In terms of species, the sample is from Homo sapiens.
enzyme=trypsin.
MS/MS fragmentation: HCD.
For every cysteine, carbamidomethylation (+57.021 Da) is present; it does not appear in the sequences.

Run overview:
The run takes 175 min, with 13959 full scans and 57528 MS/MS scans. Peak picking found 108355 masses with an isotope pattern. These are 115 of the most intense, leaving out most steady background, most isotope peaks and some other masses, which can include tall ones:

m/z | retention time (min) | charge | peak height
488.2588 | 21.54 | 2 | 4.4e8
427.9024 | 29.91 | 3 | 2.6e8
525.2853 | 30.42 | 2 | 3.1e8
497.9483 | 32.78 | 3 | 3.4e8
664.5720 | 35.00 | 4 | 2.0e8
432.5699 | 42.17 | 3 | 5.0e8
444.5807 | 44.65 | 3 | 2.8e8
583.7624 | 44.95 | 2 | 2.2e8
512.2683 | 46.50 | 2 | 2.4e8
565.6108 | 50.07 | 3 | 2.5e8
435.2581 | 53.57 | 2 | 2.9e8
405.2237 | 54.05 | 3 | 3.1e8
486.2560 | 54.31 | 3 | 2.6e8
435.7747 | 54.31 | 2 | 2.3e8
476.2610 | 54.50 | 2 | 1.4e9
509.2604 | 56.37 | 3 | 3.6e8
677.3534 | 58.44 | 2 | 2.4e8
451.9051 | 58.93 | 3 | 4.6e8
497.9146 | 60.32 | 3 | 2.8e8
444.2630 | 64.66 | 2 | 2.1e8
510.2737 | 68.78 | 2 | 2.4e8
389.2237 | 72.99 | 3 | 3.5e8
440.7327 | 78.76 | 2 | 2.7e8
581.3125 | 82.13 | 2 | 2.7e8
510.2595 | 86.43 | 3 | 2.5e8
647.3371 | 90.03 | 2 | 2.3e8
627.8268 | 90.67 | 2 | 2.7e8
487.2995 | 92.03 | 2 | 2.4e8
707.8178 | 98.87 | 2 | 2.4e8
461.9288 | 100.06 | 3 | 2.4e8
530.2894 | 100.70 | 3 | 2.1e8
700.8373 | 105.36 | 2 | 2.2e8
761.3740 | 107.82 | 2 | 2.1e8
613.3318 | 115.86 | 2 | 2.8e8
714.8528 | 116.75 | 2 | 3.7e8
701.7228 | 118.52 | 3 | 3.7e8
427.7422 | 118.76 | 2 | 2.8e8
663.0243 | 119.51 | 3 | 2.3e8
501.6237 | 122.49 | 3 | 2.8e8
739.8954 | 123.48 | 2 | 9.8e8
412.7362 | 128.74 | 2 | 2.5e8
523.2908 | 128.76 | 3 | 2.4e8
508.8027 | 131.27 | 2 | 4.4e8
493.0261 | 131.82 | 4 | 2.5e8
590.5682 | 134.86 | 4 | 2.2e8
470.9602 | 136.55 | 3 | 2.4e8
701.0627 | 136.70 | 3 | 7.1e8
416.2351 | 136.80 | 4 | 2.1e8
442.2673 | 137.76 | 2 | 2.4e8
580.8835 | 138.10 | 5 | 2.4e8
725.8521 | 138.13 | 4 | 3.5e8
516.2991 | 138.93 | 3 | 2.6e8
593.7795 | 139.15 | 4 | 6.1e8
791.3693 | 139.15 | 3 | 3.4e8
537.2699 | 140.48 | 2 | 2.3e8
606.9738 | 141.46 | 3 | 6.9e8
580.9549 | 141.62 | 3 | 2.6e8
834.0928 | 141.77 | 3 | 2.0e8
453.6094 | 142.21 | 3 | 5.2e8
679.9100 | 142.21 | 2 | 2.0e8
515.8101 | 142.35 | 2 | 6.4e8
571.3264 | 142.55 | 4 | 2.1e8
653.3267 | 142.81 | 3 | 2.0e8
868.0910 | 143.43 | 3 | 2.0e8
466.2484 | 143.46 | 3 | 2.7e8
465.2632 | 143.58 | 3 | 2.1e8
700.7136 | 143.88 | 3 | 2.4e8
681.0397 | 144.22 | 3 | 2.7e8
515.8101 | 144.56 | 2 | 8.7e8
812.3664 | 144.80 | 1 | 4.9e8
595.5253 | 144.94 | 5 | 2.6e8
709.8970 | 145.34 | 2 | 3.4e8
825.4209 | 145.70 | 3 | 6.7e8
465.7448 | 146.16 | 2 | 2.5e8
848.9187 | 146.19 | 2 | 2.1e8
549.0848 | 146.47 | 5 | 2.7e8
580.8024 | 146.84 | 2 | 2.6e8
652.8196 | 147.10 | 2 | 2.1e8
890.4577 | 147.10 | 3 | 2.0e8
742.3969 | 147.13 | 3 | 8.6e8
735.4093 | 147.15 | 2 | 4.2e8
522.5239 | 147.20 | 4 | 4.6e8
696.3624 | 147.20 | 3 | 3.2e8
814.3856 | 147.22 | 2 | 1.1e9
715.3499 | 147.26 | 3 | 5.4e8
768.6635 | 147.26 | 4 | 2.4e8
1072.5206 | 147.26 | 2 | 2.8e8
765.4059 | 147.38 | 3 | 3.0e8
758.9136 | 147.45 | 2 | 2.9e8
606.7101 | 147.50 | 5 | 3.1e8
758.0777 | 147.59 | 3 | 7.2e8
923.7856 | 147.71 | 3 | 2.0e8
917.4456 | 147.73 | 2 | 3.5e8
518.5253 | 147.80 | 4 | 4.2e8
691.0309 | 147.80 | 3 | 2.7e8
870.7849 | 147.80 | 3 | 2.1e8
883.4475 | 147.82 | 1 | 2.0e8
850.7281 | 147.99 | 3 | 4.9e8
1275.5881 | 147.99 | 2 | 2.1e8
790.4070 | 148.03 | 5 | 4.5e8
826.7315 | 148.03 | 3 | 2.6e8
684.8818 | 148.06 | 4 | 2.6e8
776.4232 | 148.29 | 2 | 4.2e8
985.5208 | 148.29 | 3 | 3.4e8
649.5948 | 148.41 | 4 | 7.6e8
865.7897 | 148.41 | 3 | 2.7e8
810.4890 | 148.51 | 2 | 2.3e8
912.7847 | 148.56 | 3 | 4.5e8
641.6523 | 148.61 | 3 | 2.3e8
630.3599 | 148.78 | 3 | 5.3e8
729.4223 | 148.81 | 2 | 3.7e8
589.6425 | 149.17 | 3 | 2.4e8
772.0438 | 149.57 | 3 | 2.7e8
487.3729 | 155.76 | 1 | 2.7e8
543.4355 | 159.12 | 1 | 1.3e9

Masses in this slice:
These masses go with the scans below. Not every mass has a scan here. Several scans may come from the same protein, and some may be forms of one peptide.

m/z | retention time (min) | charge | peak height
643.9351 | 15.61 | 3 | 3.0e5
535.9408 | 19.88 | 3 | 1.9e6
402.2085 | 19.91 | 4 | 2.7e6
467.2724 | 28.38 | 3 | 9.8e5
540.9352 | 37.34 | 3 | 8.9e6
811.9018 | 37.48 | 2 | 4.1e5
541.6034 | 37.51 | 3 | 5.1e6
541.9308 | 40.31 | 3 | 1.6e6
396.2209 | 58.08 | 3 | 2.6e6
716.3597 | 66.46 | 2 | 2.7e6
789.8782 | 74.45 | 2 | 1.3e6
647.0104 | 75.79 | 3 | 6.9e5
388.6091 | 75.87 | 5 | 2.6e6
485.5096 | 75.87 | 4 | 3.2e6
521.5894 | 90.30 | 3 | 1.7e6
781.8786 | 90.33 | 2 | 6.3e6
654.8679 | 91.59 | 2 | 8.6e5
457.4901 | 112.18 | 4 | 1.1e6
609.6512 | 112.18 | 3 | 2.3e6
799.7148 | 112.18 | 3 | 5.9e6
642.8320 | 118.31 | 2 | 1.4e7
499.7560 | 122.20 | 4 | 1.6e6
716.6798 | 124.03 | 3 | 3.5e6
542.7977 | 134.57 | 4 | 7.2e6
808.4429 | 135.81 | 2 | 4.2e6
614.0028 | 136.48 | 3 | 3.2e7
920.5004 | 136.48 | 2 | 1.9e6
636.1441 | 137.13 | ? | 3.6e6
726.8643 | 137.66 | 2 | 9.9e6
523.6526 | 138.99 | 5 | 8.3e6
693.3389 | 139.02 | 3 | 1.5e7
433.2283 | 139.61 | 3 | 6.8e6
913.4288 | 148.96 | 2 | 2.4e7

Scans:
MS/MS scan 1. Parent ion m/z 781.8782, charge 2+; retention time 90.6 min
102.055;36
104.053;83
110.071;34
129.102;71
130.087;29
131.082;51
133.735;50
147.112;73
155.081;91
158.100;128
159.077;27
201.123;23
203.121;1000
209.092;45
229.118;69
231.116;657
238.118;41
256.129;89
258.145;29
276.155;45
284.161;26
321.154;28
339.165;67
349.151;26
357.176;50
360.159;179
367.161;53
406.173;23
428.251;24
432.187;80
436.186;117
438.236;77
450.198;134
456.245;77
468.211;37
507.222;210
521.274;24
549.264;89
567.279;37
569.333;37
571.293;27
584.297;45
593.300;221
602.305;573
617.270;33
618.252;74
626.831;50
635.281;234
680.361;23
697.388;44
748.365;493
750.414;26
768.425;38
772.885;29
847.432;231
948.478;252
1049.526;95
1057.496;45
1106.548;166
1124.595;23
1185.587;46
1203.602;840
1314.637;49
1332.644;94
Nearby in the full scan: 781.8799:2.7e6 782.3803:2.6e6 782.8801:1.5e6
Peptide matches:
- MVEPGTTVLQACEK	99%
Peak identities: 102.055 imm(E) | 104.053 imm(M) | 129.102 y1-H2O | 130.087 y1-NH3 | 131.082 int GT-CO | 147.112 y1 | 155.081 int PG | 159.077 int GT | 201.123 int TV | 203.121 a2 | 229.118 int VE | 231.116 b2 | 238.118 int PGT-H2O | 256.129 int PGT | 258.145 y2-H2O | 276.155 y2 | 357.176 int PGTT | 360.159 b3 | 436.186 y3 | 456.245 int PGTTV | 507.222 y4 | 593.300 y11-H2O++ | 602.305 y11++ | 617.270 y5-H2O | 618.252 y5-NH3 | 635.281 y5 | 748.365 y6 | 847.432 y7 | 948.478 y8 | 1049.526 y9 | 1106.548 y10 | 1185.587 y11-H2O | 1203.602 y11 | 1314.637 y12-H2O | 1332.644 y12

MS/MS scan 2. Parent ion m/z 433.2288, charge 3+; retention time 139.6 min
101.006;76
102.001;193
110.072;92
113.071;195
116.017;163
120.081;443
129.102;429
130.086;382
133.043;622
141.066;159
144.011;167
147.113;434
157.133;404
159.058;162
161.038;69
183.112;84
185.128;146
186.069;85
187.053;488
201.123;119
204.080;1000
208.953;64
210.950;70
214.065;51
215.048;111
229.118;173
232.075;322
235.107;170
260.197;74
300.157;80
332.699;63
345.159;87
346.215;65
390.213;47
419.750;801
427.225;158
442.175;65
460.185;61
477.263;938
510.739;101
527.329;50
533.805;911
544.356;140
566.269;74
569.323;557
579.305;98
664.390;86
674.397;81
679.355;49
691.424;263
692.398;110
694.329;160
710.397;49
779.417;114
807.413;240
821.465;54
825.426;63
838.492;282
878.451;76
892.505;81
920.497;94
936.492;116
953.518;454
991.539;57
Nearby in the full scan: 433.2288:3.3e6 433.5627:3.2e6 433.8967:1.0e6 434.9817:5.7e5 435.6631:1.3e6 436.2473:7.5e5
Peptide matches:
- CALDFFRQIK	99%
Peak identities: 120.081 imm(F) | 129.102 y1-H2O | 130.086 y1-NH3 | 133.043 a1 | 147.113 y1 | 157.133 int AL-CO | 185.128 int AL | 201.123 int LD-CO | 204.080 a2 | 214.065 b2-H2O | 229.118 int LD | 232.075 b2 | 260.197 y2 | 300.157 int ALD | 345.159 b3 | 346.215 y5++ | 419.750 y6++ | 427.225 parent-H2O+++ | 442.175 b4-H2O | 460.185 b4 | 477.263 y7++ | 510.739 b8-H2O++ | 527.329 y4-NH3 | 533.805 y8++ | 544.356 y4 | 566.269 int DFFR | 569.323 y9++ | 579.305 int FFRQ | 674.397 y5-NH3 | 691.424 y5 | 821.465 y6-NH3 | 838.492 y6 | 936.492 y7-NH3 | 953.518 y7

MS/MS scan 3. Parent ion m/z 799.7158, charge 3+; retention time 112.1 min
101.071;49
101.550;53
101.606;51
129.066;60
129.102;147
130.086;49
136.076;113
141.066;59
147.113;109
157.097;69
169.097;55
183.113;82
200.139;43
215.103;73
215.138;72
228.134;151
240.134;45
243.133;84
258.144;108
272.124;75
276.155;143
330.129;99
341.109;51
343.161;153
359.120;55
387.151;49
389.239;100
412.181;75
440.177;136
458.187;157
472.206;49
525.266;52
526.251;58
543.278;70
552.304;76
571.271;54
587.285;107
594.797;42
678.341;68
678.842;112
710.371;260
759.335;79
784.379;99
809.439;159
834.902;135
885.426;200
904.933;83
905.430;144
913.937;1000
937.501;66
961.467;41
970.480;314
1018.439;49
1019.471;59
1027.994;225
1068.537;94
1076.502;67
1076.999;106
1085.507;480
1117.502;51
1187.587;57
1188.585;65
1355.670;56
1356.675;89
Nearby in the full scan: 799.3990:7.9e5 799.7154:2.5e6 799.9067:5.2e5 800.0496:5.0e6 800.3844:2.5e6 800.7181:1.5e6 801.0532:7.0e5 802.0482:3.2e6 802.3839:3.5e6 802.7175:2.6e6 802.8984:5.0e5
Peptide matches:
- AGVDDLGTTGRGNDMQVGTYIEK	99%
Peak identities: 101.071 a2 | 129.066 b2 | 129.102 y1-H2O | 130.086 y1-NH3 | 136.076 imm(Y) | 147.113 y1 | 157.097 int GV | 200.139 a3 | 215.103 int VD | 215.138 int IE-CO | 228.134 b3 | 243.133 int IE | 258.144 y2-H2O | 272.124 int GVD | 276.155 y2 | 330.129 int VDD | 343.161 b4 | 387.151 int GVDD | 389.239 y3 | 440.177 b5-H2O | 458.187 b5 | 543.278 a6 | 552.304 y4 | 571.271 b6 | 710.371 y6 | 784.379 y14++ | 809.439 y7 | 834.902 y15++ | 885.426 y16++ | 904.933 y17-H2O++ | 905.430 y17-NH3++ | 913.937 y17++ | 937.501 y8 | 961.467 y18-H2O++ | 970.480 y18++ | 1019.471 y19-NH3++ | 1027.994 y19++ | 1068.537 y9 | 1076.502 y20-H2O++ | 1076.999 y20-NH3++ | 1085.507 y20++ | 1117.502 b22-NH3++

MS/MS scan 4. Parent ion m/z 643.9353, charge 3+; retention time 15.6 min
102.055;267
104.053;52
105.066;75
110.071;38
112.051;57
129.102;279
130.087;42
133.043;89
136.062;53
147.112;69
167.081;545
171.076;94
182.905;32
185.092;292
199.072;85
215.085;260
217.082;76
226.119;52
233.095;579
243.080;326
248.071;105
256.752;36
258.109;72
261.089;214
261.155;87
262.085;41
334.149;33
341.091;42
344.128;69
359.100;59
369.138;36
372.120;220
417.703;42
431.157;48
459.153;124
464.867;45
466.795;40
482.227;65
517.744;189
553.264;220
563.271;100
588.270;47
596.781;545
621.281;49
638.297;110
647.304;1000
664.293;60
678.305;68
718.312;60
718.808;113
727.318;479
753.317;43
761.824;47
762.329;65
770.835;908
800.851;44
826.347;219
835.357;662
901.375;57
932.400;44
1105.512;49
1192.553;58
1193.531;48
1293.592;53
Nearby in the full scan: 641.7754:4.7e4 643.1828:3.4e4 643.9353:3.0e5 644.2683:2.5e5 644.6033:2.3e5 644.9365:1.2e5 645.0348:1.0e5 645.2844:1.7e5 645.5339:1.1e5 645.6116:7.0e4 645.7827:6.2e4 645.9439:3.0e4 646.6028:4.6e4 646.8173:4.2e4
Peptide matches:
- EMESCTSAAERDGSGTNK	99%
Peak identities: 102.055 a1 | 104.053 imm(M) | 129.102 y1-H2O | 130.087 y1-NH3 | 133.043 imm(C(cam)) | 147.112 y1 | 199.072 int ES-H2O | 217.082 int ES | 233.095 a2 | 243.080 b2-H2O | 248.071 int SC | 261.089 b2 | 261.155 y2 | 262.085 int CT | 372.120 b3-H2O | 417.703 y8++ | 459.153 b4-H2O | 482.227 y9++ | 517.744 y10++ | 553.264 y11++ | 563.271 y6 | 588.270 y12-NH3++ | 596.781 y12++ | 638.297 y13-H2O++ | 647.304 y13++ | 678.305 y7 | 718.312 y14-H2O++ | 718.808 y14-NH3++ | 727.318 y14++ | 761.824 y15-H2O++ | 762.329 y15-NH3++ | 770.835 y15++ | 826.347 y16-H2O++ | 835.357 y16++ | 1105.512 y11 | 1192.553 y12 | 1293.592 y13

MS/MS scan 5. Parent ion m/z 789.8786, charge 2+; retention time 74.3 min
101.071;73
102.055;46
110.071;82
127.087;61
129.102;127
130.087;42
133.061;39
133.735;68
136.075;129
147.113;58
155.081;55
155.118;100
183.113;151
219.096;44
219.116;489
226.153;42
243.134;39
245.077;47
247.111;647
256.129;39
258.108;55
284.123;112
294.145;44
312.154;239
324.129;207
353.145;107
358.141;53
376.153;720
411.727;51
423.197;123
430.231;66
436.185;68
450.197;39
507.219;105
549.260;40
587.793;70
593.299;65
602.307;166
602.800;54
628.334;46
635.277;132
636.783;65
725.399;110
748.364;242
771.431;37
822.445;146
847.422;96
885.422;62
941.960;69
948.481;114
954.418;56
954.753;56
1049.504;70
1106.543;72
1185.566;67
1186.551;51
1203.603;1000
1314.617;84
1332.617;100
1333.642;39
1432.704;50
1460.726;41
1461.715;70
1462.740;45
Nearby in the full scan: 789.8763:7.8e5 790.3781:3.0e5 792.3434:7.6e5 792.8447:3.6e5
Against scan 1, the neutral mass is about 16.00 Da heavier. Shared peaks include that scan's y4, y5, y6, y7, y8, y10, y11 and y11++. Shifted by that mass: that scan's b2 to 247.111, b3 to 376.153.
Peptide matches:
- M(+15.99)VEPGTTVLQACEK	99%
Peak identities: 101.071 imm(Q) | 102.055 imm(E) | 127.087 int PG-CO | 129.102 y1-H2O | 130.087 y1-NH3 | 147.113 y1 | 155.081 int PG | 183.113 b2-CH4SO | 219.116 a2 | 247.111 b2 | 256.129 int PGT | 284.123 int EPG | 312.154 b3-CH4SO | 358.141 b3-H2O | 376.153 b3 | 436.185 y3 | 507.219 y4 | 593.299 y11-H2O++ | 602.307 y11++ | 635.277 y5 | 748.364 y6 | 847.422 y7 | 948.481 y8 | 1106.543 y10 | 1203.603 y11 | 1314.617 y12-H2O

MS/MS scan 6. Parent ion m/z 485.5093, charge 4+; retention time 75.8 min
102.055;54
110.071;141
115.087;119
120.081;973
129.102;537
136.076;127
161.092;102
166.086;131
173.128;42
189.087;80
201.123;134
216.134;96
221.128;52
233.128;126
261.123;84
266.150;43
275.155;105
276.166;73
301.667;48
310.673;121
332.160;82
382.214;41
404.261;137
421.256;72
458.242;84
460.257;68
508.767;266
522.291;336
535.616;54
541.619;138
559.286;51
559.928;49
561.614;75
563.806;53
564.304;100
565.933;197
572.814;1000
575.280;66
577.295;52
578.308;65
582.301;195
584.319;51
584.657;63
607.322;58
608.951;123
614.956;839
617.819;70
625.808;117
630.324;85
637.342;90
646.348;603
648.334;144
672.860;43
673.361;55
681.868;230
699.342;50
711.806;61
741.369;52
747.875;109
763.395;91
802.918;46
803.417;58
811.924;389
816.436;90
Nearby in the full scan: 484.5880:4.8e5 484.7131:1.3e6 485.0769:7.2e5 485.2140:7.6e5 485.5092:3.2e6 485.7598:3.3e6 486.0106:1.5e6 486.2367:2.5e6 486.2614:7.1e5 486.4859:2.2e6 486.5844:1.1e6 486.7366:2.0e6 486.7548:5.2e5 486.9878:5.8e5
Peptide matches:
- TSKPYAFTARPWETRK	99%
Peak identities: 102.055 imm(E) | 120.081 imm(F) | 129.102 y1-H2O | 136.076 imm(Y) | 161.092 a2 | 189.087 b2 | 216.134 int SK | 233.128 int PY-CO | 261.123 int PY | 332.160 int PYA | 382.214 y9+++ | 404.261 y3 | 460.257 int KPYA | 522.291 y8++ | 541.619 y13+++ | 559.286 b5-H2O | 563.806 y9-H2O++ | 564.304 y9-NH3++ | 572.814 y9++ | 577.295 b5 | 584.319 y14+++ | 584.657 y14+++ isotope | 630.324 b6-H2O | 637.342 y10-H2O++ | 646.348 y10++ | 648.334 b6 | 672.860 y11-H2O++ | 673.361 y11-H2O++ isotope | 681.868 y11++ | 763.395 y12++ | 802.918 y13-H2O++ | 803.417 y13-NH3++ | 811.924 y13++ | 816.436 y6

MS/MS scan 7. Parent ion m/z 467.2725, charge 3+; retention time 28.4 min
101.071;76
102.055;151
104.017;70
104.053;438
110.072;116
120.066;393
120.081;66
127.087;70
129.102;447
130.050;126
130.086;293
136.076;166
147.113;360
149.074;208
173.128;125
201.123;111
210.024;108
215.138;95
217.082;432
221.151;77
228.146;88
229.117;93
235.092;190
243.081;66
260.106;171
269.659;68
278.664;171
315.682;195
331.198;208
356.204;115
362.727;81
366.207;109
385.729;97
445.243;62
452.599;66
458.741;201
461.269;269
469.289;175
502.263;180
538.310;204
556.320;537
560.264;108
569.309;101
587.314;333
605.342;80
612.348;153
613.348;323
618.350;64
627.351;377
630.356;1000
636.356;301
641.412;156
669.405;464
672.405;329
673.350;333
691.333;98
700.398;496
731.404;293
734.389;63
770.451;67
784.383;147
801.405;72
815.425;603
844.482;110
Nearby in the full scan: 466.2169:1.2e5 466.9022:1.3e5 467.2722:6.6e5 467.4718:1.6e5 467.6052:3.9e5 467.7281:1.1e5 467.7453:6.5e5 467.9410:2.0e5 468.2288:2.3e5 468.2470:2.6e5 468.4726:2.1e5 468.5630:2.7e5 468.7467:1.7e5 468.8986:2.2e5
Peptide matches:
- ARQLSLTPRTEK	99%
Peak identities: 101.071 imm(Q) | 102.055 imm(E) | 129.102 y1-H2O | 130.086 y1-NH3 | 147.113 y1 | 228.146 b2 | 269.659 b5-H2O++ | 278.664 b5++ | 315.682 y5++ | 356.204 b3 | 366.207 y6++ | 385.729 b7++ | 461.269 parent-H2O+++ | 469.289 b4 | 538.310 b5-H2O | 556.320 b5 | 612.348 y5-H2O | 618.350 b11-H2O++ | 627.351 b11++ | 630.356 y5 | 641.412 a6 | 669.405 b6 | 731.404 y6 | 770.451 b7 | 844.482 y7

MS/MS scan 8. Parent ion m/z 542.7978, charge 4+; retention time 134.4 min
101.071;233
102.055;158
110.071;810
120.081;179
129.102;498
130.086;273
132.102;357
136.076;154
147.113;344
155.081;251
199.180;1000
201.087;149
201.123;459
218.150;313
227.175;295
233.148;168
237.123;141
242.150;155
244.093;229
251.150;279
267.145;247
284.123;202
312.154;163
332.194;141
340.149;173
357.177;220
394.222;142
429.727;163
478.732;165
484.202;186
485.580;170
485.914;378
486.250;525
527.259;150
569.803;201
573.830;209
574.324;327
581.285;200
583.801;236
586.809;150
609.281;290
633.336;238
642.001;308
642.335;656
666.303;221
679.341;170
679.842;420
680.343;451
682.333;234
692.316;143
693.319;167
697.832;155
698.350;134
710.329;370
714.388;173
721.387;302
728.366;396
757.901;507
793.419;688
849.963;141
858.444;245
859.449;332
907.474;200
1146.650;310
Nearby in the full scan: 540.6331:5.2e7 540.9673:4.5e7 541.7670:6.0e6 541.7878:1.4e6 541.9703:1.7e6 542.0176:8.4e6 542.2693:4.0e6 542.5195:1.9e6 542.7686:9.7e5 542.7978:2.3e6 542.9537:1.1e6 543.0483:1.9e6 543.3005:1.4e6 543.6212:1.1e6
Peptide matches:
- ILQDIASGSHPFSQVLKEAK	90%
Peak identities: 101.071 imm(Q) | 102.055 imm(E) | 110.071 imm(H) | 120.081 imm(F) | 129.102 y1-H2O | 130.086 y1-NH3 | 147.113 y1 | 199.180 a2 | 201.123 y2-NH3 | 218.150 y2 | 227.175 b2 | 357.177 int LQD | 573.830 y10++ | 714.388 y13++ | 757.901 y14++ | 793.419 y15++ | 849.963 y16++ | 907.474 y17++ | 1146.650 y10

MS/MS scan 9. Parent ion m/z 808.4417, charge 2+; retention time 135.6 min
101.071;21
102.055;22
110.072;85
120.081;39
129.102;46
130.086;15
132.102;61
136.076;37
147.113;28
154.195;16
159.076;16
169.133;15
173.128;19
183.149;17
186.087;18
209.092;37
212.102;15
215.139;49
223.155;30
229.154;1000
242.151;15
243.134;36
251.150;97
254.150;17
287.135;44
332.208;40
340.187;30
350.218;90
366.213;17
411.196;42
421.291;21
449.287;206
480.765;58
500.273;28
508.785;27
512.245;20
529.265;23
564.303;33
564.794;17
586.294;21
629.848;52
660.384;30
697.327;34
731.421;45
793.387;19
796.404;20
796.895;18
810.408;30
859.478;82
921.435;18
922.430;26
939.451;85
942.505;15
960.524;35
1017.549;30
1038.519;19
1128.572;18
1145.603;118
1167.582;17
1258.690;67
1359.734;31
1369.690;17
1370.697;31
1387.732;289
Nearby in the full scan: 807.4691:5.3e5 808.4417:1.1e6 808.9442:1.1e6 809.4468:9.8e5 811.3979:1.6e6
Peptide matches:
- HLVVPNAQTGQLEPL	99%
Peak identities: 101.071 imm(Q) | 102.055 imm(E) | 110.072 imm(H) | 132.102 y1 | 159.076 int TG | 186.087 int NA | 212.102 int PN | 215.139 int LE-CO | 223.155 a2 | 229.154 y2 | 242.151 int QL | 243.134 int LE | 251.150 b2 | 287.135 int QTG | 332.208 b3-H2O | 340.187 y3-H2O | 350.218 b3 | 366.213 b7++ | 411.196 int PNAQ | 421.291 a4 | 449.287 b4 | 480.765 b9++ | 500.273 b10-H2O++ | 512.245 int PNAQT | 564.303 b11-H2O++ | 564.794 b11-NH3++ | 629.848 b12++ | 660.384 b6 | 731.421 b7 | 859.478 b8 | 960.524 b9 | 1017.549 b10 | 1128.572 b11-NH3 | 1145.603 b11 | 1258.690 b12 | 1359.734 a13 | 1370.697 b13-NH3 | 1387.732 b13

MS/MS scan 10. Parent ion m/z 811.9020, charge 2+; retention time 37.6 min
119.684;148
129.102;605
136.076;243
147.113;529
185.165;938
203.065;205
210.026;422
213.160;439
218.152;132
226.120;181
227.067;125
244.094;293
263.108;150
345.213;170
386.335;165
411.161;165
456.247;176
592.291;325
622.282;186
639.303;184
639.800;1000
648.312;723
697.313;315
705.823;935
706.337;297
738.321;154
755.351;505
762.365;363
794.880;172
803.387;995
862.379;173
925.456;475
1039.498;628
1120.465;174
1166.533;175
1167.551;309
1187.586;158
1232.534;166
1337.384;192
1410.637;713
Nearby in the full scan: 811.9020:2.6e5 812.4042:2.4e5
Peptide matches:
- VIDQQNGLYRCEK	99%
Peak identities: 129.102 y1-H2O | 136.076 imm(Y) | 147.113 y1 | 185.165 a2 | 213.160 b2 | 244.094 int DQ | 456.247 b4 | 592.291 y4 | 639.303 y10-H2O++ | 639.800 y10-NH3++ | 648.312 y10++ | 697.313 y11-NH3++ | 705.823 y11++ | 738.321 y5-NH3 | 755.351 y5 | 762.365 y12++ | 803.387 parent-NH3++ | 925.456 y7 | 1039.498 y8 | 1167.551 y9 | 1410.637 y11

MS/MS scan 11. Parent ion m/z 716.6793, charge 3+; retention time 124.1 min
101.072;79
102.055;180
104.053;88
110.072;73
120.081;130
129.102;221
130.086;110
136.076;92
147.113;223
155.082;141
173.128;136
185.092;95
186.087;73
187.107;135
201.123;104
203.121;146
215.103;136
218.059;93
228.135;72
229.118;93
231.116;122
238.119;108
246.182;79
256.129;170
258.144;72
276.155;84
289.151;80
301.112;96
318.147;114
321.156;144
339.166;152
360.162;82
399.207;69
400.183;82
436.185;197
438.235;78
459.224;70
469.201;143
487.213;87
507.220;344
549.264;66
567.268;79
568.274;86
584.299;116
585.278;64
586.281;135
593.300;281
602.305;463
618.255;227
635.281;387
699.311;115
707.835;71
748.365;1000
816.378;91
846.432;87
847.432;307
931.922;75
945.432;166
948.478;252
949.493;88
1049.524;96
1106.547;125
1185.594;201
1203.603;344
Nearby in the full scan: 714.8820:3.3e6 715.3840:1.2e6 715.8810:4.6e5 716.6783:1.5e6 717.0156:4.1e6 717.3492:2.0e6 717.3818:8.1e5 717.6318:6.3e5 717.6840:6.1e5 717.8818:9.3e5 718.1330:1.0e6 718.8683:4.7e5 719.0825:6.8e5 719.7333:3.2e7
Compared with scan 1, this peptide measures about 585.27 Da heavier. Shared peaks include that scan's y5, y6, y7, y8, y9, y10, y11 and y11++. Shifted by that mass: that scan's b3 to 945.432 (b9 here).
Peptide matches:
- VDGQSVMVEPGTTVLQACEK	99%
Peak identities: 101.072 imm(Q) | 102.055 imm(E) | 104.053 imm(M) | 129.102 y1-H2O | 130.086 y1-NH3 | 147.113 y1 | 155.082 int PG | 173.128 int TV-CO | 186.087 int GQ | 187.107 a2 | 201.123 int TV | 203.121 int VM-CO | 215.103 b2 | 229.118 int VE | 231.116 int VM | 238.119 int PGT-H2O | 256.129 int PGT | 258.144 y2-H2O | 276.155 y2 | 301.112 int DGQ | 318.147 y5++ | 400.183 b4 | 436.185 y3 | 459.224 int VMVE | 469.201 b5-H2O | 487.213 b5 | 507.220 y4 | 568.274 b6-H2O | 586.281 b6 | 593.300 y11-H2O++ | 602.305 y11++ | 618.255 y5-NH3 | 635.281 y5 | 699.311 b7-H2O | 748.365 y6 | 847.432 y7 | 945.432 b9 | 948.478 y8 | 1049.524 y9 | 1106.547 y10 | 1185.594 y11-H2O | 1203.603 y11

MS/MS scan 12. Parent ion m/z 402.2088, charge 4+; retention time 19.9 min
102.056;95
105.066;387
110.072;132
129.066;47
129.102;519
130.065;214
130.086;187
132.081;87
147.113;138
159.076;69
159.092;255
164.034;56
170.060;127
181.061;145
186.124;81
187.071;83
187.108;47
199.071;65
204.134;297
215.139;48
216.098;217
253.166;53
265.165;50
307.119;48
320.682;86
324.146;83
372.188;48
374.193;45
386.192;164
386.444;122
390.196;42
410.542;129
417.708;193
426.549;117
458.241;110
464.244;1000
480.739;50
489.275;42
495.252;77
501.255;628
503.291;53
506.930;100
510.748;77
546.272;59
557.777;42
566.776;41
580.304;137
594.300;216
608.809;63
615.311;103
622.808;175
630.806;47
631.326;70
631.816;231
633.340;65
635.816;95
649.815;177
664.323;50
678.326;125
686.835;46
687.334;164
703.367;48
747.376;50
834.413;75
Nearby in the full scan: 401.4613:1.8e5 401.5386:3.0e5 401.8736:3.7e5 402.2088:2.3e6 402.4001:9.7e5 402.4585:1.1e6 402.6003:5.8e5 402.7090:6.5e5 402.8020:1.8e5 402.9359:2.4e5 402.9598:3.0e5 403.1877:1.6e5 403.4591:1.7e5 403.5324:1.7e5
Peptide matches:
- SQIRTWSNSRGEGK	99%
Peak identities: 102.056 imm(E) | 129.102 y1-H2O | 130.086 y1-NH3 | 147.113 y1 | 159.092 imm(W) | 186.124 y2-H2O | 187.108 y2-NH3 | 199.071 b2-NH3 | 204.134 y2 | 216.098 b2 | 372.188 y4-H2O | 374.193 y7++ | 390.196 y4 | 417.708 y8++ | 426.549 y11+++ | 464.244 y12+++ | 506.930 y13+++ | 510.748 y9++ | 608.809 b10++ | 615.311 y6-H2O | 630.806 y11-NH3++ | 633.340 y6 | 747.376 y7 | 834.413 y8

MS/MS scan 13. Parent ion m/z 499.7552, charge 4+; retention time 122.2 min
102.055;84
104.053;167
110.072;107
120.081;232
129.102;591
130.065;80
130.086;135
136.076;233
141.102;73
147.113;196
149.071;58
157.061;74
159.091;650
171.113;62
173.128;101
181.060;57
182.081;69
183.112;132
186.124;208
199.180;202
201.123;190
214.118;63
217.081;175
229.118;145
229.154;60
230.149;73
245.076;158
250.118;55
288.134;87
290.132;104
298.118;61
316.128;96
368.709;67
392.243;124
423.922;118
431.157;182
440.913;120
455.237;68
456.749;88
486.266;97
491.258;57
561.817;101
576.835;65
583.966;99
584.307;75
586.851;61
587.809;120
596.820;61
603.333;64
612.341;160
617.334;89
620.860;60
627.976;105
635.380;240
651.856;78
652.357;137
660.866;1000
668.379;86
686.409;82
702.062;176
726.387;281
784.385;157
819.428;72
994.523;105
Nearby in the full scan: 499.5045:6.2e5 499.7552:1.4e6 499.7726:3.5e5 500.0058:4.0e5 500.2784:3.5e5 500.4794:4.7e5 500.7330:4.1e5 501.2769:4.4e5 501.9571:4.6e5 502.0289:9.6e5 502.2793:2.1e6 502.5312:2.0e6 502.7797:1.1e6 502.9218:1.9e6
Peptide matches:
- LDEWMPTKENLRSFTK picked at isotope +1	99%
Peak identities: 102.055 imm(E) | 104.053 imm(M) | 120.081 imm(F) | 129.102 y1-H2O | 130.086 y1-NH3 | 147.113 y1 | 159.091 imm(W) | 201.123 a2 | 217.081 int DE-CO | 229.118 b2 | 230.149 y2-H2O | 245.076 int DE | 288.134 int EW-CO | 298.118 int EW-H2O | 316.128 int EW | 431.157 int DEW | 440.913 y11+++ | 561.817 y9++ | 603.333 y10-H2O++ | 612.341 y10++ | 627.976 y15+++ | 651.856 y11-H2O++ | 652.357 y11-NH3++ | 660.866 y11++ | 726.387 y12++ | 819.428 y13++ | 994.523 y8

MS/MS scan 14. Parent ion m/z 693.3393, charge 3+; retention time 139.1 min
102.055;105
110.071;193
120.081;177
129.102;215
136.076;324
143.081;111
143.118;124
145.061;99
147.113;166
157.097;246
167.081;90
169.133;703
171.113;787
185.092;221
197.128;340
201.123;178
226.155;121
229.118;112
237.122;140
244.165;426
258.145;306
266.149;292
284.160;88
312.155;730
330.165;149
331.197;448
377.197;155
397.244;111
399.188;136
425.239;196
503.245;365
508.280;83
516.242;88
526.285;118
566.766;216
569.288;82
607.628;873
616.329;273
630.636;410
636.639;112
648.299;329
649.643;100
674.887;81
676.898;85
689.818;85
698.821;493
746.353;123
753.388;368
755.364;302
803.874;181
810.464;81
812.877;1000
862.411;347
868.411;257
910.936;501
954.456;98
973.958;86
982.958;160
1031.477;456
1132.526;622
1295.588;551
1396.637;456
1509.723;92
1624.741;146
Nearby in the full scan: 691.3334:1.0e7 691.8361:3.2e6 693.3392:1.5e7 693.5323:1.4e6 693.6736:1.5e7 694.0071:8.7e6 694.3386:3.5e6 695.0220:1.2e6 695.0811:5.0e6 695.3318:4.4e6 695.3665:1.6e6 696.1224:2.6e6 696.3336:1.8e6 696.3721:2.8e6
Peptide matches:
- IGSPVDLTYTYDHLGDSPK	99%
Peak identities: 110.071 imm(H) | 129.102 y1-H2O | 136.076 imm(Y) | 143.118 a2 | 145.061 int GS | 147.113 y1 | 157.097 y3-H2O++ | 167.081 int SP-H2O | 169.133 int PV-CO | 171.113 b2 | 185.092 int SP | 197.128 int PV | 201.123 int DL-CO | 226.155 y2-H2O | 229.118 int DL | 244.165 y2 | 258.145 b3 | 266.149 int SPV-H2O | 284.160 int SPV | 312.155 int PVD | 330.165 int DLT | 331.197 y3 | 377.197 y7++ | 399.188 int SPVD | 425.239 int PVDL | 503.245 y5 | 516.242 y9++ | 526.285 int PVDLT | 566.766 y10++ | 569.288 b6 | 607.628 y16+++ | 616.329 y6 | 636.639 y17+++ | 648.299 y11++ | 689.818 y12-H2O++ | 698.821 y12++ | 746.353 y13-H2O++ | 753.388 y7 | 755.364 y13++ | 803.874 y14-H2O++ | 812.877 y14++ | 862.411 y15++ | 868.411 y8 | 910.936 y16++ | 954.456 y17++ | 973.958 y18-H2O++ | 982.958 y18++ | 1031.477 y9 | 1132.526 y10 | 1295.588 y11 | 1396.637 y12 | 1509.723 y13 | 1624.741 y14

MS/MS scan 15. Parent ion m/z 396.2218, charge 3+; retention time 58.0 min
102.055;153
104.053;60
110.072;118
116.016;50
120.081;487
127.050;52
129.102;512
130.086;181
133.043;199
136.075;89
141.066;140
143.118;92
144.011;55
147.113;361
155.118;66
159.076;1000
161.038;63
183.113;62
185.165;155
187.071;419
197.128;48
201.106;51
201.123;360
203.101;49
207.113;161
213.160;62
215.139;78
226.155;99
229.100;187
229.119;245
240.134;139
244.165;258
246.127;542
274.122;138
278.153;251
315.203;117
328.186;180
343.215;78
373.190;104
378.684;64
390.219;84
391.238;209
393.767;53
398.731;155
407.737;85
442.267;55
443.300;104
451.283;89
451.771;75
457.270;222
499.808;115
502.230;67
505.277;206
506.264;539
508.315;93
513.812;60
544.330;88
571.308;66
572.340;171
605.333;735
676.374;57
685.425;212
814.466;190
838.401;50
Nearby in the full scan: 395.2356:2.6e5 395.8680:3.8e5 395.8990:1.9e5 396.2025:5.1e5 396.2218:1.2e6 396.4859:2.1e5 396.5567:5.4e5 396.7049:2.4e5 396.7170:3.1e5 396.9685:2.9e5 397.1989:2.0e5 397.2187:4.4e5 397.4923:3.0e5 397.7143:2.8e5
Peptide matches:
- CLVEIEKAPK	99%
Peak identities: 102.055 imm(E) | 129.102 y1-H2O | 130.086 y1-NH3 | 133.043 a1 | 147.113 y1 | 226.155 y2-H2O | 244.165 y2 | 246.127 a2 | 274.122 b2 | 315.203 y3 | 343.215 y6++ | 373.190 b3 | 390.219 parent-H2O+++ | 398.731 y7-H2O++ | 407.737 y7++ | 442.267 int IEKA | 443.300 y4 | 457.270 y8++ | 502.230 b4 | 513.812 y9++ | 572.340 y5 | 685.425 y6 | 814.466 y7

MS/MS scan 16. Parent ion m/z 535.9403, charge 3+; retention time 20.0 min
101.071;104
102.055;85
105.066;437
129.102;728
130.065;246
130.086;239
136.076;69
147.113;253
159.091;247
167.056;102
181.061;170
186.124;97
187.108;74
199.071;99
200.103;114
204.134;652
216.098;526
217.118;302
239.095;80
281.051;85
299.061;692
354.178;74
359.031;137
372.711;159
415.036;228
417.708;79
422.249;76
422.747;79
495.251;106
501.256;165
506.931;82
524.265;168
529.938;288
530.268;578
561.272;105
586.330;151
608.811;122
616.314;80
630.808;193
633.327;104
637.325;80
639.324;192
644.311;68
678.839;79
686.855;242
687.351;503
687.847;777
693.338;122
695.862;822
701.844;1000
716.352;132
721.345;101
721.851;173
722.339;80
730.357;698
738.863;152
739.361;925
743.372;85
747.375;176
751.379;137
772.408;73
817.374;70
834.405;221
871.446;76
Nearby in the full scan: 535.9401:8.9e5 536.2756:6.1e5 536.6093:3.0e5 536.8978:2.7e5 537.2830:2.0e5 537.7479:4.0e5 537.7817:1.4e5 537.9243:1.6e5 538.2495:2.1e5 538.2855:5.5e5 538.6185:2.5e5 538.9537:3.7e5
Same neutral mass as scan 12, in a different charge state and at about the same time. Shared peaks include scan 12's b10++, y1, y2, y6, y7, y8, y8++ and y13+++.
Peptide matches:
- SQIRTWSNSRGEGK	99%
Peak identities: 101.071 imm(Q) | 102.055 imm(E) | 129.102 y1-H2O | 130.086 y1-NH3 | 147.113 y1 | 159.091 imm(W) | 186.124 y2-H2O | 187.108 y2-NH3 | 199.071 b2-NH3 | 204.134 y2 | 216.098 b2 | 417.708 y8++ | 506.931 y13+++ | 529.938 parent-H2O+++ | 530.268 parent-NH3+++ | 561.272 y10++ | 586.330 b5 | 608.811 b10++ | 630.808 y11-NH3++ | 633.327 y6 | 637.325 b11++ | 639.324 y11++ | 686.855 y12-H2O++ | 687.351 y12-NH3++ | 687.847 y12-NH3++ isotope | 693.338 b12-NH3++ | 695.862 y12++ | 701.844 b12++ | 721.345 b13-H2O++ | 721.851 b13-H2O++ isotope | 730.357 b13++ | 747.375 y7 | 751.379 y13-NH3++ | 772.408 b6 | 817.374 y8-NH3 | 834.405 y8

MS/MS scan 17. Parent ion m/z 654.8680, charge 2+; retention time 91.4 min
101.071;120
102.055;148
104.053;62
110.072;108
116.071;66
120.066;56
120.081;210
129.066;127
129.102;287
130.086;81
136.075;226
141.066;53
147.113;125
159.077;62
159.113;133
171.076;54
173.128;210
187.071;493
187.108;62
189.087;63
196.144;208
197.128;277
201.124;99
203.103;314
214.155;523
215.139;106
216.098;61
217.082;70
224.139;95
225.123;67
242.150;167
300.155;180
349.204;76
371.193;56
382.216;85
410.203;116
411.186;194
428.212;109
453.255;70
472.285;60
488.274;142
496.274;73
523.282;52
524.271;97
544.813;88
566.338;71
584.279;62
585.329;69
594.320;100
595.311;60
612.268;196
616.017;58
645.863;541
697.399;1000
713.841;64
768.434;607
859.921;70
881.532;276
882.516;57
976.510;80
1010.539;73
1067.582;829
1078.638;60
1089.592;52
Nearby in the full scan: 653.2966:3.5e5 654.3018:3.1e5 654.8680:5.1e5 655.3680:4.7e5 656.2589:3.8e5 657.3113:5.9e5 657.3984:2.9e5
Peptide matches:
- QIGEIAPQRIPS	99%
Peak identities: 101.071 a1 | 102.055 imm(E) | 159.077 int GE-CO | 187.071 int GE | 203.103 y2 | 214.155 a2 | 224.139 b2-H2O | 225.123 b2-NH3 | 242.150 b2 | 300.155 int IGE | 349.204 y6++ | 371.193 int GEIA | 410.203 b4-H2O | 411.186 b4-NH3 | 428.212 b4 | 453.255 int APQR | 472.285 y4 | 488.274 b9-H2O++ | 523.282 b5-H2O | 524.271 b5-NH3 | 544.813 b10-H2O++ | 594.320 b6-H2O | 595.311 b6-NH3 | 645.863 parent-H2O++ | 697.399 y6 | 768.434 y7 | 881.532 y8 | 976.510 b9-NH3 | 1067.582 y10 | 1089.592 b10-NH3

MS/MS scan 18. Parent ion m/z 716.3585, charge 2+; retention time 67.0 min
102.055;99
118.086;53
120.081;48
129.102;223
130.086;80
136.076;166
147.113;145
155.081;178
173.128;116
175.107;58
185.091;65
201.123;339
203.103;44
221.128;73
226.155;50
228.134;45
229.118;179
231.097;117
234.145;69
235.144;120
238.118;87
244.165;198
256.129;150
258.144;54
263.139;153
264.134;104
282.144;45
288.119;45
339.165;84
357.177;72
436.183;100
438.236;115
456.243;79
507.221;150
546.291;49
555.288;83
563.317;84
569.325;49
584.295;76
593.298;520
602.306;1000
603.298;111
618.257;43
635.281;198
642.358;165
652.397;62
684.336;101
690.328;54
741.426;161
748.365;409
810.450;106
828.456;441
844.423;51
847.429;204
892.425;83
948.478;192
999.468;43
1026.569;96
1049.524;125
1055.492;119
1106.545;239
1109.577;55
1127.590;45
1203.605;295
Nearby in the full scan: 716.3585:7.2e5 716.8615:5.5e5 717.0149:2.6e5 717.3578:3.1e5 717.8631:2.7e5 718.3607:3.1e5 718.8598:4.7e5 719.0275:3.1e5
Compared with scan 1, the neutral mass is about 131.04 Da lighter. The peaks in common include scan 1's y5, y6, y7, y8, y9, y10, y11 and y11++. Shifted by that mass: that scan's b3 to 229.118 (b2 here).
Peptide matches:
- VEPGTTVLQACEK	99%
Peak identities: 102.055 imm(E) | 129.102 y1-H2O | 130.086 y1-NH3 | 147.113 y1 | 155.081 int PG | 175.107 int TT-CO | 185.091 int TT-H2O | 201.123 a2 | 203.103 int TT | 229.118 b2 | 238.118 int PGT-H2O | 256.129 int PGT | 258.144 y2-H2O | 357.177 int PGTT | 436.183 y3 | 456.243 int PGTTV | 507.221 y4 | 569.325 int PGTTVL | 593.298 y11-H2O++ | 602.306 y11++ | 618.257 y5-NH3 | 635.281 y5 | 748.365 y6 | 847.429 y7 | 948.478 y8 | 1049.524 y9 | 1106.545 y10 | 1203.605 y11

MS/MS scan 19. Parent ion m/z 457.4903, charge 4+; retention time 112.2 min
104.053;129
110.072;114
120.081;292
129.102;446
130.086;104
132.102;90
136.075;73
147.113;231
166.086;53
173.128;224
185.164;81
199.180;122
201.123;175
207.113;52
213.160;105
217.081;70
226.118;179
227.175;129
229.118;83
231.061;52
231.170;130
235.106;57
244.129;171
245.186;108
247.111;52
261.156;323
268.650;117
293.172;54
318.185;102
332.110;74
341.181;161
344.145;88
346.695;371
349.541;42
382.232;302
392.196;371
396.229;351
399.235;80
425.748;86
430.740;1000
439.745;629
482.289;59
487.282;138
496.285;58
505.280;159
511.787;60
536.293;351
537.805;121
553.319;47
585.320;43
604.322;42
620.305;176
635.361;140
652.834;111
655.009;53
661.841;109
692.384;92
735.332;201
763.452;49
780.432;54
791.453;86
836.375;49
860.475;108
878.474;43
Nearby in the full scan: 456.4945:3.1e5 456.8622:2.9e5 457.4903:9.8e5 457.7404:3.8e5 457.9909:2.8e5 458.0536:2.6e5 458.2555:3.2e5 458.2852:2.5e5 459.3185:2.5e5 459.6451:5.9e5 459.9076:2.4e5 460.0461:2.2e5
Peptide matches:
- RLEHVGVSLTDDLMNK	99%
Peak identities: 104.053 imm(M) | 110.072 imm(H) | 129.102 y1-H2O | 130.086 y1-NH3 | 147.113 y1 | 173.128 int SL-CO | 201.123 int SL | 217.081 int TD | 229.118 int DL | 231.061 int DD | 244.129 y2-NH3 | 261.156 y2 | 268.650 b4++ | 318.185 b5++ | 332.110 int TDD | 344.145 int DDL | 346.695 b6++ | 392.196 y3 | 396.229 b7++ | 399.235 b3 | 430.740 b8-H2O++ | 439.745 b8++ | 487.282 b9-H2O++ | 496.285 b9++ | 505.280 y4 | 536.293 b4 | 537.805 b10-H2O++ | 604.322 b11++ | 620.305 y5 | 635.361 b5 | 652.834 b12-H2O++ | 661.841 b12++ | 692.384 b6 | 735.332 y6 | 763.452 a7 | 791.453 b7 | 836.375 y7 | 860.475 b8-H2O

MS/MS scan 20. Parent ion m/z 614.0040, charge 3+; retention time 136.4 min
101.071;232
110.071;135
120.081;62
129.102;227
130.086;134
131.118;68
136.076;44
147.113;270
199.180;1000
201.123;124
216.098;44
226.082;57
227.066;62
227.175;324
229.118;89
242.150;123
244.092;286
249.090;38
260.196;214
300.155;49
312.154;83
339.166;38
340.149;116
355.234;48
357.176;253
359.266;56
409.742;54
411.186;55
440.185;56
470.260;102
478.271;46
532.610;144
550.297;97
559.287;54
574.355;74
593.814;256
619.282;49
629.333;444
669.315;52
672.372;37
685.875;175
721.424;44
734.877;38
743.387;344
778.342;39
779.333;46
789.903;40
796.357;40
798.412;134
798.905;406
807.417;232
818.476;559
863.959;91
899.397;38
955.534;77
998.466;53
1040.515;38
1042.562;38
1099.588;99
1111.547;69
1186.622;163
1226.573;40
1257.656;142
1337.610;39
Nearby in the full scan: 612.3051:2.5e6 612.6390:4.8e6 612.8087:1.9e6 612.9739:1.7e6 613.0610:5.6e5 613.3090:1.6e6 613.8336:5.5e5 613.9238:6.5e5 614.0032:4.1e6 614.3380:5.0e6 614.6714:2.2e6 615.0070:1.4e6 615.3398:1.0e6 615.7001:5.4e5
Relative to scan 8, the neutral mass is about 328.17 Da lighter. Recurring here: scan 8's b2 and y1. Shifted by that mass, divided by the ion's charge: that scan's y10 to 818.476 (y7 here), y10++ to 409.742 (y7++ here), y13++ to 550.297 (y10++ here), y14++ to 593.814 (y11++ here), y15++ to 629.333 (y12++ here).
Peptide matches:
- ILQDIASGSHPFSQVLK	99%
Peak identities: 101.071 imm(Q) | 110.071 imm(H) | 120.081 imm(F) | 129.102 y1-H2O | 130.086 y1-NH3 | 147.113 y1 | 199.180 a2 | 201.123 int DI-CO | 216.098 int SQ | 227.175 b2 | 229.118 int DI | 242.150 int LQ | 244.092 int QD | 260.196 y2 | 300.155 int DIA | 355.234 b3 | 357.176 int LQD | 359.266 y3 | 409.742 y7++ | 470.260 b4 | 478.271 y8++ | 550.297 y10++ | 559.287 int PFSQV | 574.355 y5 | 593.814 y11++ | 629.333 y12++ | 672.372 int PFSQVL | 685.875 y13++ | 721.424 y6 | 734.877 y14-NH3++ | 743.387 y14++ | 798.412 y15-H2O++ | 798.905 y15-NH3++ | 807.417 y15++ | 818.476 y7 | 863.959 y16++ | 955.534 y8 | 1042.562 y9 | 1099.588 y10 | 1186.622 y11 | 1257.656 y12

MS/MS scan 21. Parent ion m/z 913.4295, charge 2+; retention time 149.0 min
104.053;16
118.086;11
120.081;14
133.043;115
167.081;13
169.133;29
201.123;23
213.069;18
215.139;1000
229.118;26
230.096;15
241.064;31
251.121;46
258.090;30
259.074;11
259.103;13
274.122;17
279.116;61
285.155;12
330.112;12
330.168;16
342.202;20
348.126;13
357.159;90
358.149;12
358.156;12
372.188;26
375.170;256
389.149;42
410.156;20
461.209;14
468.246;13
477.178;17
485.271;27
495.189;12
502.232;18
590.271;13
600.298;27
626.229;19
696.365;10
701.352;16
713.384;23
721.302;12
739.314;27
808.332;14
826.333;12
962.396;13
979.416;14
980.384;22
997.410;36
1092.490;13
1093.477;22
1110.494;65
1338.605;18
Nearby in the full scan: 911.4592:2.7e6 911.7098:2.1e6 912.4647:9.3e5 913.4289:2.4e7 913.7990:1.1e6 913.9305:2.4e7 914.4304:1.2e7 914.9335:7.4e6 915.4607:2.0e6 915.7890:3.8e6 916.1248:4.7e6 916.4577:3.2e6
Peptide matches:
- MFMSELSGNIIDICPV	99%
Peak identities: 104.053 imm(M) | 118.086 y1 | 120.081 imm(F) | 133.043 imm(C(cam)) | 201.123 int LS | 215.139 y2 | 229.118 int ID | 230.096 int CP-CO | 251.121 a2 | 258.090 int CP | 259.103 int SGN | 274.122 int IC | 279.116 b2 | 285.155 int GNI | 330.168 int SEL | 342.202 int IID | 357.159 y3-H2O | 372.188 int LSGN | 375.170 y3 | 389.149 int DIC | 410.156 b3 | 461.209 int MSEL | 495.189 int FMSE | 502.232 int IDIC | 626.229 b5 | 721.302 b6-H2O | 739.314 b6 | 808.332 b7-H2O | 980.384 b9-NH3 | 997.410 b9 | 1092.490 b10-H2O | 1093.477 b10-NH3 | 1110.494 b10 | 1338.605 b12

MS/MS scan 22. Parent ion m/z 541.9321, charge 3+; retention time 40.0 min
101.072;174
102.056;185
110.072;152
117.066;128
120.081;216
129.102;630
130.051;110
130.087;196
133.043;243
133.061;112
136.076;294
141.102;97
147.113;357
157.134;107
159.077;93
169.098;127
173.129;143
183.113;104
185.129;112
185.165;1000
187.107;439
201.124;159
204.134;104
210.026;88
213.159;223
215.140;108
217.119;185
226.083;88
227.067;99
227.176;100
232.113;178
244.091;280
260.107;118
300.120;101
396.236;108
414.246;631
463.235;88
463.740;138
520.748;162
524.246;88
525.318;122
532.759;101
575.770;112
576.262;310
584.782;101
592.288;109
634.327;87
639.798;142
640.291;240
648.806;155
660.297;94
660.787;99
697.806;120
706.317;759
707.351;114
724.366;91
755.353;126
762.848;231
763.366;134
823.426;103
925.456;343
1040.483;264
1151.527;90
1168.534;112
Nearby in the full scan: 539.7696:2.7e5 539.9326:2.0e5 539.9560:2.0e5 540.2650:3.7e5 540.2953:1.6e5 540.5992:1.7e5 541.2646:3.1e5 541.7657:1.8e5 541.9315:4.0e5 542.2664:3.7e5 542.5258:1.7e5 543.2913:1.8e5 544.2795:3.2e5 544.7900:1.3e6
Against scan 10, this peptide measures about 0.99 Da heavier. The peaks in common include that scan's b2, y1, y4, y5 and y7. Moved by the same mass, divided by the ion's charge: that scan's y8 to 1040.483, y9 to 1168.534, y10++ to 648.806, y11++ to 706.317, y12++ to 762.848.
Peptide matches:
- VIDQQN(+0.98)GLYRCEK	99%
Peak identities: 101.072 imm(Q) | 102.056 imm(E) | 129.102 y1-H2O | 130.087 y1-NH3 | 133.043 imm(C(cam)) | 136.076 imm(Y) | 147.113 y1 | 185.165 a2 | 213.159 b2 | 244.091 int DQ | 463.235 y7++ | 520.748 y8++ | 575.770 y9-H2O++ | 576.262 y9-NH3++ | 584.782 y9++ | 592.288 y4 | 639.798 y10-H2O++ | 640.291 y10-NH3++ | 648.806 y10++ | 697.806 y11-NH3++ | 706.317 y11++ | 755.353 y5 | 762.848 y12++ | 925.456 y7 | 1040.483 y8 | 1151.527 y9-NH3 | 1168.534 y9

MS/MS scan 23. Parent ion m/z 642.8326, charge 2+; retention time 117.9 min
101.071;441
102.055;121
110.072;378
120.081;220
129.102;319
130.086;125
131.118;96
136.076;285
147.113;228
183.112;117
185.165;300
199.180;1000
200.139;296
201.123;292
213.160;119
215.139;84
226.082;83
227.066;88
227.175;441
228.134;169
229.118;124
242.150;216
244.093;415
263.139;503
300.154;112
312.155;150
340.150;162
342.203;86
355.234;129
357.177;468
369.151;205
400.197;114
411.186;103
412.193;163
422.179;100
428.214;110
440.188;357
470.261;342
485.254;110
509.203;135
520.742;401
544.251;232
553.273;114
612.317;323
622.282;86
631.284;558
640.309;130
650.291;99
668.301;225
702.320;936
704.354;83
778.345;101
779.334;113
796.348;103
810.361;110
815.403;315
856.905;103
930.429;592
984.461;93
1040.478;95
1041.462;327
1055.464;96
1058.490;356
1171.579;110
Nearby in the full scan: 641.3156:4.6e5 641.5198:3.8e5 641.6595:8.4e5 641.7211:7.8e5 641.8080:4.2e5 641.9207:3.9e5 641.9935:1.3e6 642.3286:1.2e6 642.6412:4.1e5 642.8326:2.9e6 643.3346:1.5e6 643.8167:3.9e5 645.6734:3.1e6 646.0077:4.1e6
Compared with scan 20, the neutral mass is about 555.34 Da lighter. Shared peaks include scan 20's b2, b3 and b4. Moved by the same mass: scan 20's y7 to 263.139 (y2 here), y8 to 400.197 (y3 here), y10 to 544.251 (y5 here), y11 to 631.284 (y6 here), y12 to 702.320 (y7 here).
Peptide matches:
- ILQDIASGSHPF	99%
Peak identities: 101.071 imm(Q) | 110.072 imm(H) | 120.081 imm(F) | 199.180 a2 | 201.123 int DI-CO | 227.175 b2 | 229.118 int DI | 242.150 int LQ | 244.093 int QD | 263.139 y2 | 300.154 int DIA | 355.234 b3 | 357.177 int LQD | 369.151 int SGSH | 400.197 y3 | 428.214 int QDIA | 470.261 b4 | 520.742 y10-H2O++ | 544.251 y5 | 631.284 y6 | 702.320 y7 | 815.403 y8 | 930.429 y9 | 1040.478 y10-H2O | 1041.462 y10-NH3 | 1058.490 y10 | 1171.579 y11

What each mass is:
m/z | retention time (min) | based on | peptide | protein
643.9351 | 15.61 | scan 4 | EMESCTSAAERDGSGTNK | PRODH
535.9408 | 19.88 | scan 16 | SQIRTWSNSRGEGK | RPA1
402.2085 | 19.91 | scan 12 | SQIRTWSNSRGEGK | RPA1
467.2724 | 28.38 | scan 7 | ARQLSLTPRTEK | MRPL39
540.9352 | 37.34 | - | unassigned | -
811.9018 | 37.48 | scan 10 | VIDQQNGLYRCEK | RPA1
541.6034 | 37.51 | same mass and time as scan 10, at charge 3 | VIDQQNGLYRCEK | RPA1
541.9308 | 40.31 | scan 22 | VIDQQN(+0.98)GLYRCEK | RPA1
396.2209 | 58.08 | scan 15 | CLVEIEKAPK | NDUFS1
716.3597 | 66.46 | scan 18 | VEPGTTVLQACEK | NDUFS1
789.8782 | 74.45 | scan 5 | M(+15.99)VEPGTTVLQACEK | NDUFS1
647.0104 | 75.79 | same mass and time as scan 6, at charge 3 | TSKPYAFTARPWETRK | NDUFS1
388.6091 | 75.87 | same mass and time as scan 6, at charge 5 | TSKPYAFTARPWETRK | NDUFS1
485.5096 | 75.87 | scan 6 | TSKPYAFTARPWETRK | NDUFS1
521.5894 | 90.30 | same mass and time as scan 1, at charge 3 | MVEPGTTVLQACEK | NDUFS1
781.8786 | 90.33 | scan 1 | MVEPGTTVLQACEK | NDUFS1
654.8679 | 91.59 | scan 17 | QIGEIAPQRIPS | FASTKD5
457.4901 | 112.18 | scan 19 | RLEHVGVSLTDDLMNK | FASTKD5
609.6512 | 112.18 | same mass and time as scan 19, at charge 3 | RLEHVGVSLTDDLMNK | FASTKD5
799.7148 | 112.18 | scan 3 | AGVDDLGTTGRGNDMQVGTYIEK | NDUFS1
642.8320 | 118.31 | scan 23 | ILQDIASGSHPF | NDUFS1
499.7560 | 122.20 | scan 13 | LDEWMPTKENLRSFTK picked at isotope +1 | MRPL39
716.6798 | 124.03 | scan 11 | VDGQSVMVEPGTTVLQACEK | NDUFS1
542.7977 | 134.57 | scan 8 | ILQDIASGSHPFSQVLKEAK | NDUFS1
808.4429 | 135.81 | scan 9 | HLVVPNAQTGQLEPL | PRODH
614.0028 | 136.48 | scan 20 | ILQDIASGSHPFSQVLK | NDUFS1
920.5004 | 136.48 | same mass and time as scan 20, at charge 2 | ILQDIASGSHPFSQVLK | NDUFS1
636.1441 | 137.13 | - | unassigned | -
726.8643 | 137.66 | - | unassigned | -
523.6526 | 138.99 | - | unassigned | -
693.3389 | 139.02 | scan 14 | IGSPVDLTYTYDHLGDSPK | NDUFS1
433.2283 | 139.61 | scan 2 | CALDFFRQIK | NDUFA8
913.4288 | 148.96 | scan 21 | MFMSELSGNIIDICPV | NDUFS1

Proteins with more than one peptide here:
- Scans 1, 3, 5, 6, 8, 11, 14, 15, 18, 20, 21 and 23: 11 peptides of NADH-ubiquinone oxidoreductase 75 kDa subunit, mitochondrial (NDUFS1, P28331). These scans cover residues 36-55, 78-87, 190-228, 232-247 and 432-470 of its 727 residues.
- Scans 4 and 9: 2 peptides of Proline dehydrogenase 1, mitochondrial (PRODH, O43272). These scans cover residues 159-176 and 330-344 of its 600 residues.
- Scans 7 and 13: 2 peptides of Large ribosomal subunit protein mL39 (MRPL39, Q9NYK5). These scans cover residues 53-64 and 189-204 of its 338 residues.
- Scans 10, 12, 16 and 22: 2 peptides of Replication protein A 70 kDa DNA-binding subunit (RPA1, P27694). These scans cover residues 207-220 and 490-502 of its 616 residues.
- Scans 17 and 19: 2 peptides of FAST kinase domain-containing protein 5, mitochondrial (FASTKD5, Q7L8L6). These scans cover residues 376-387 and 617-632 of its 764 residues.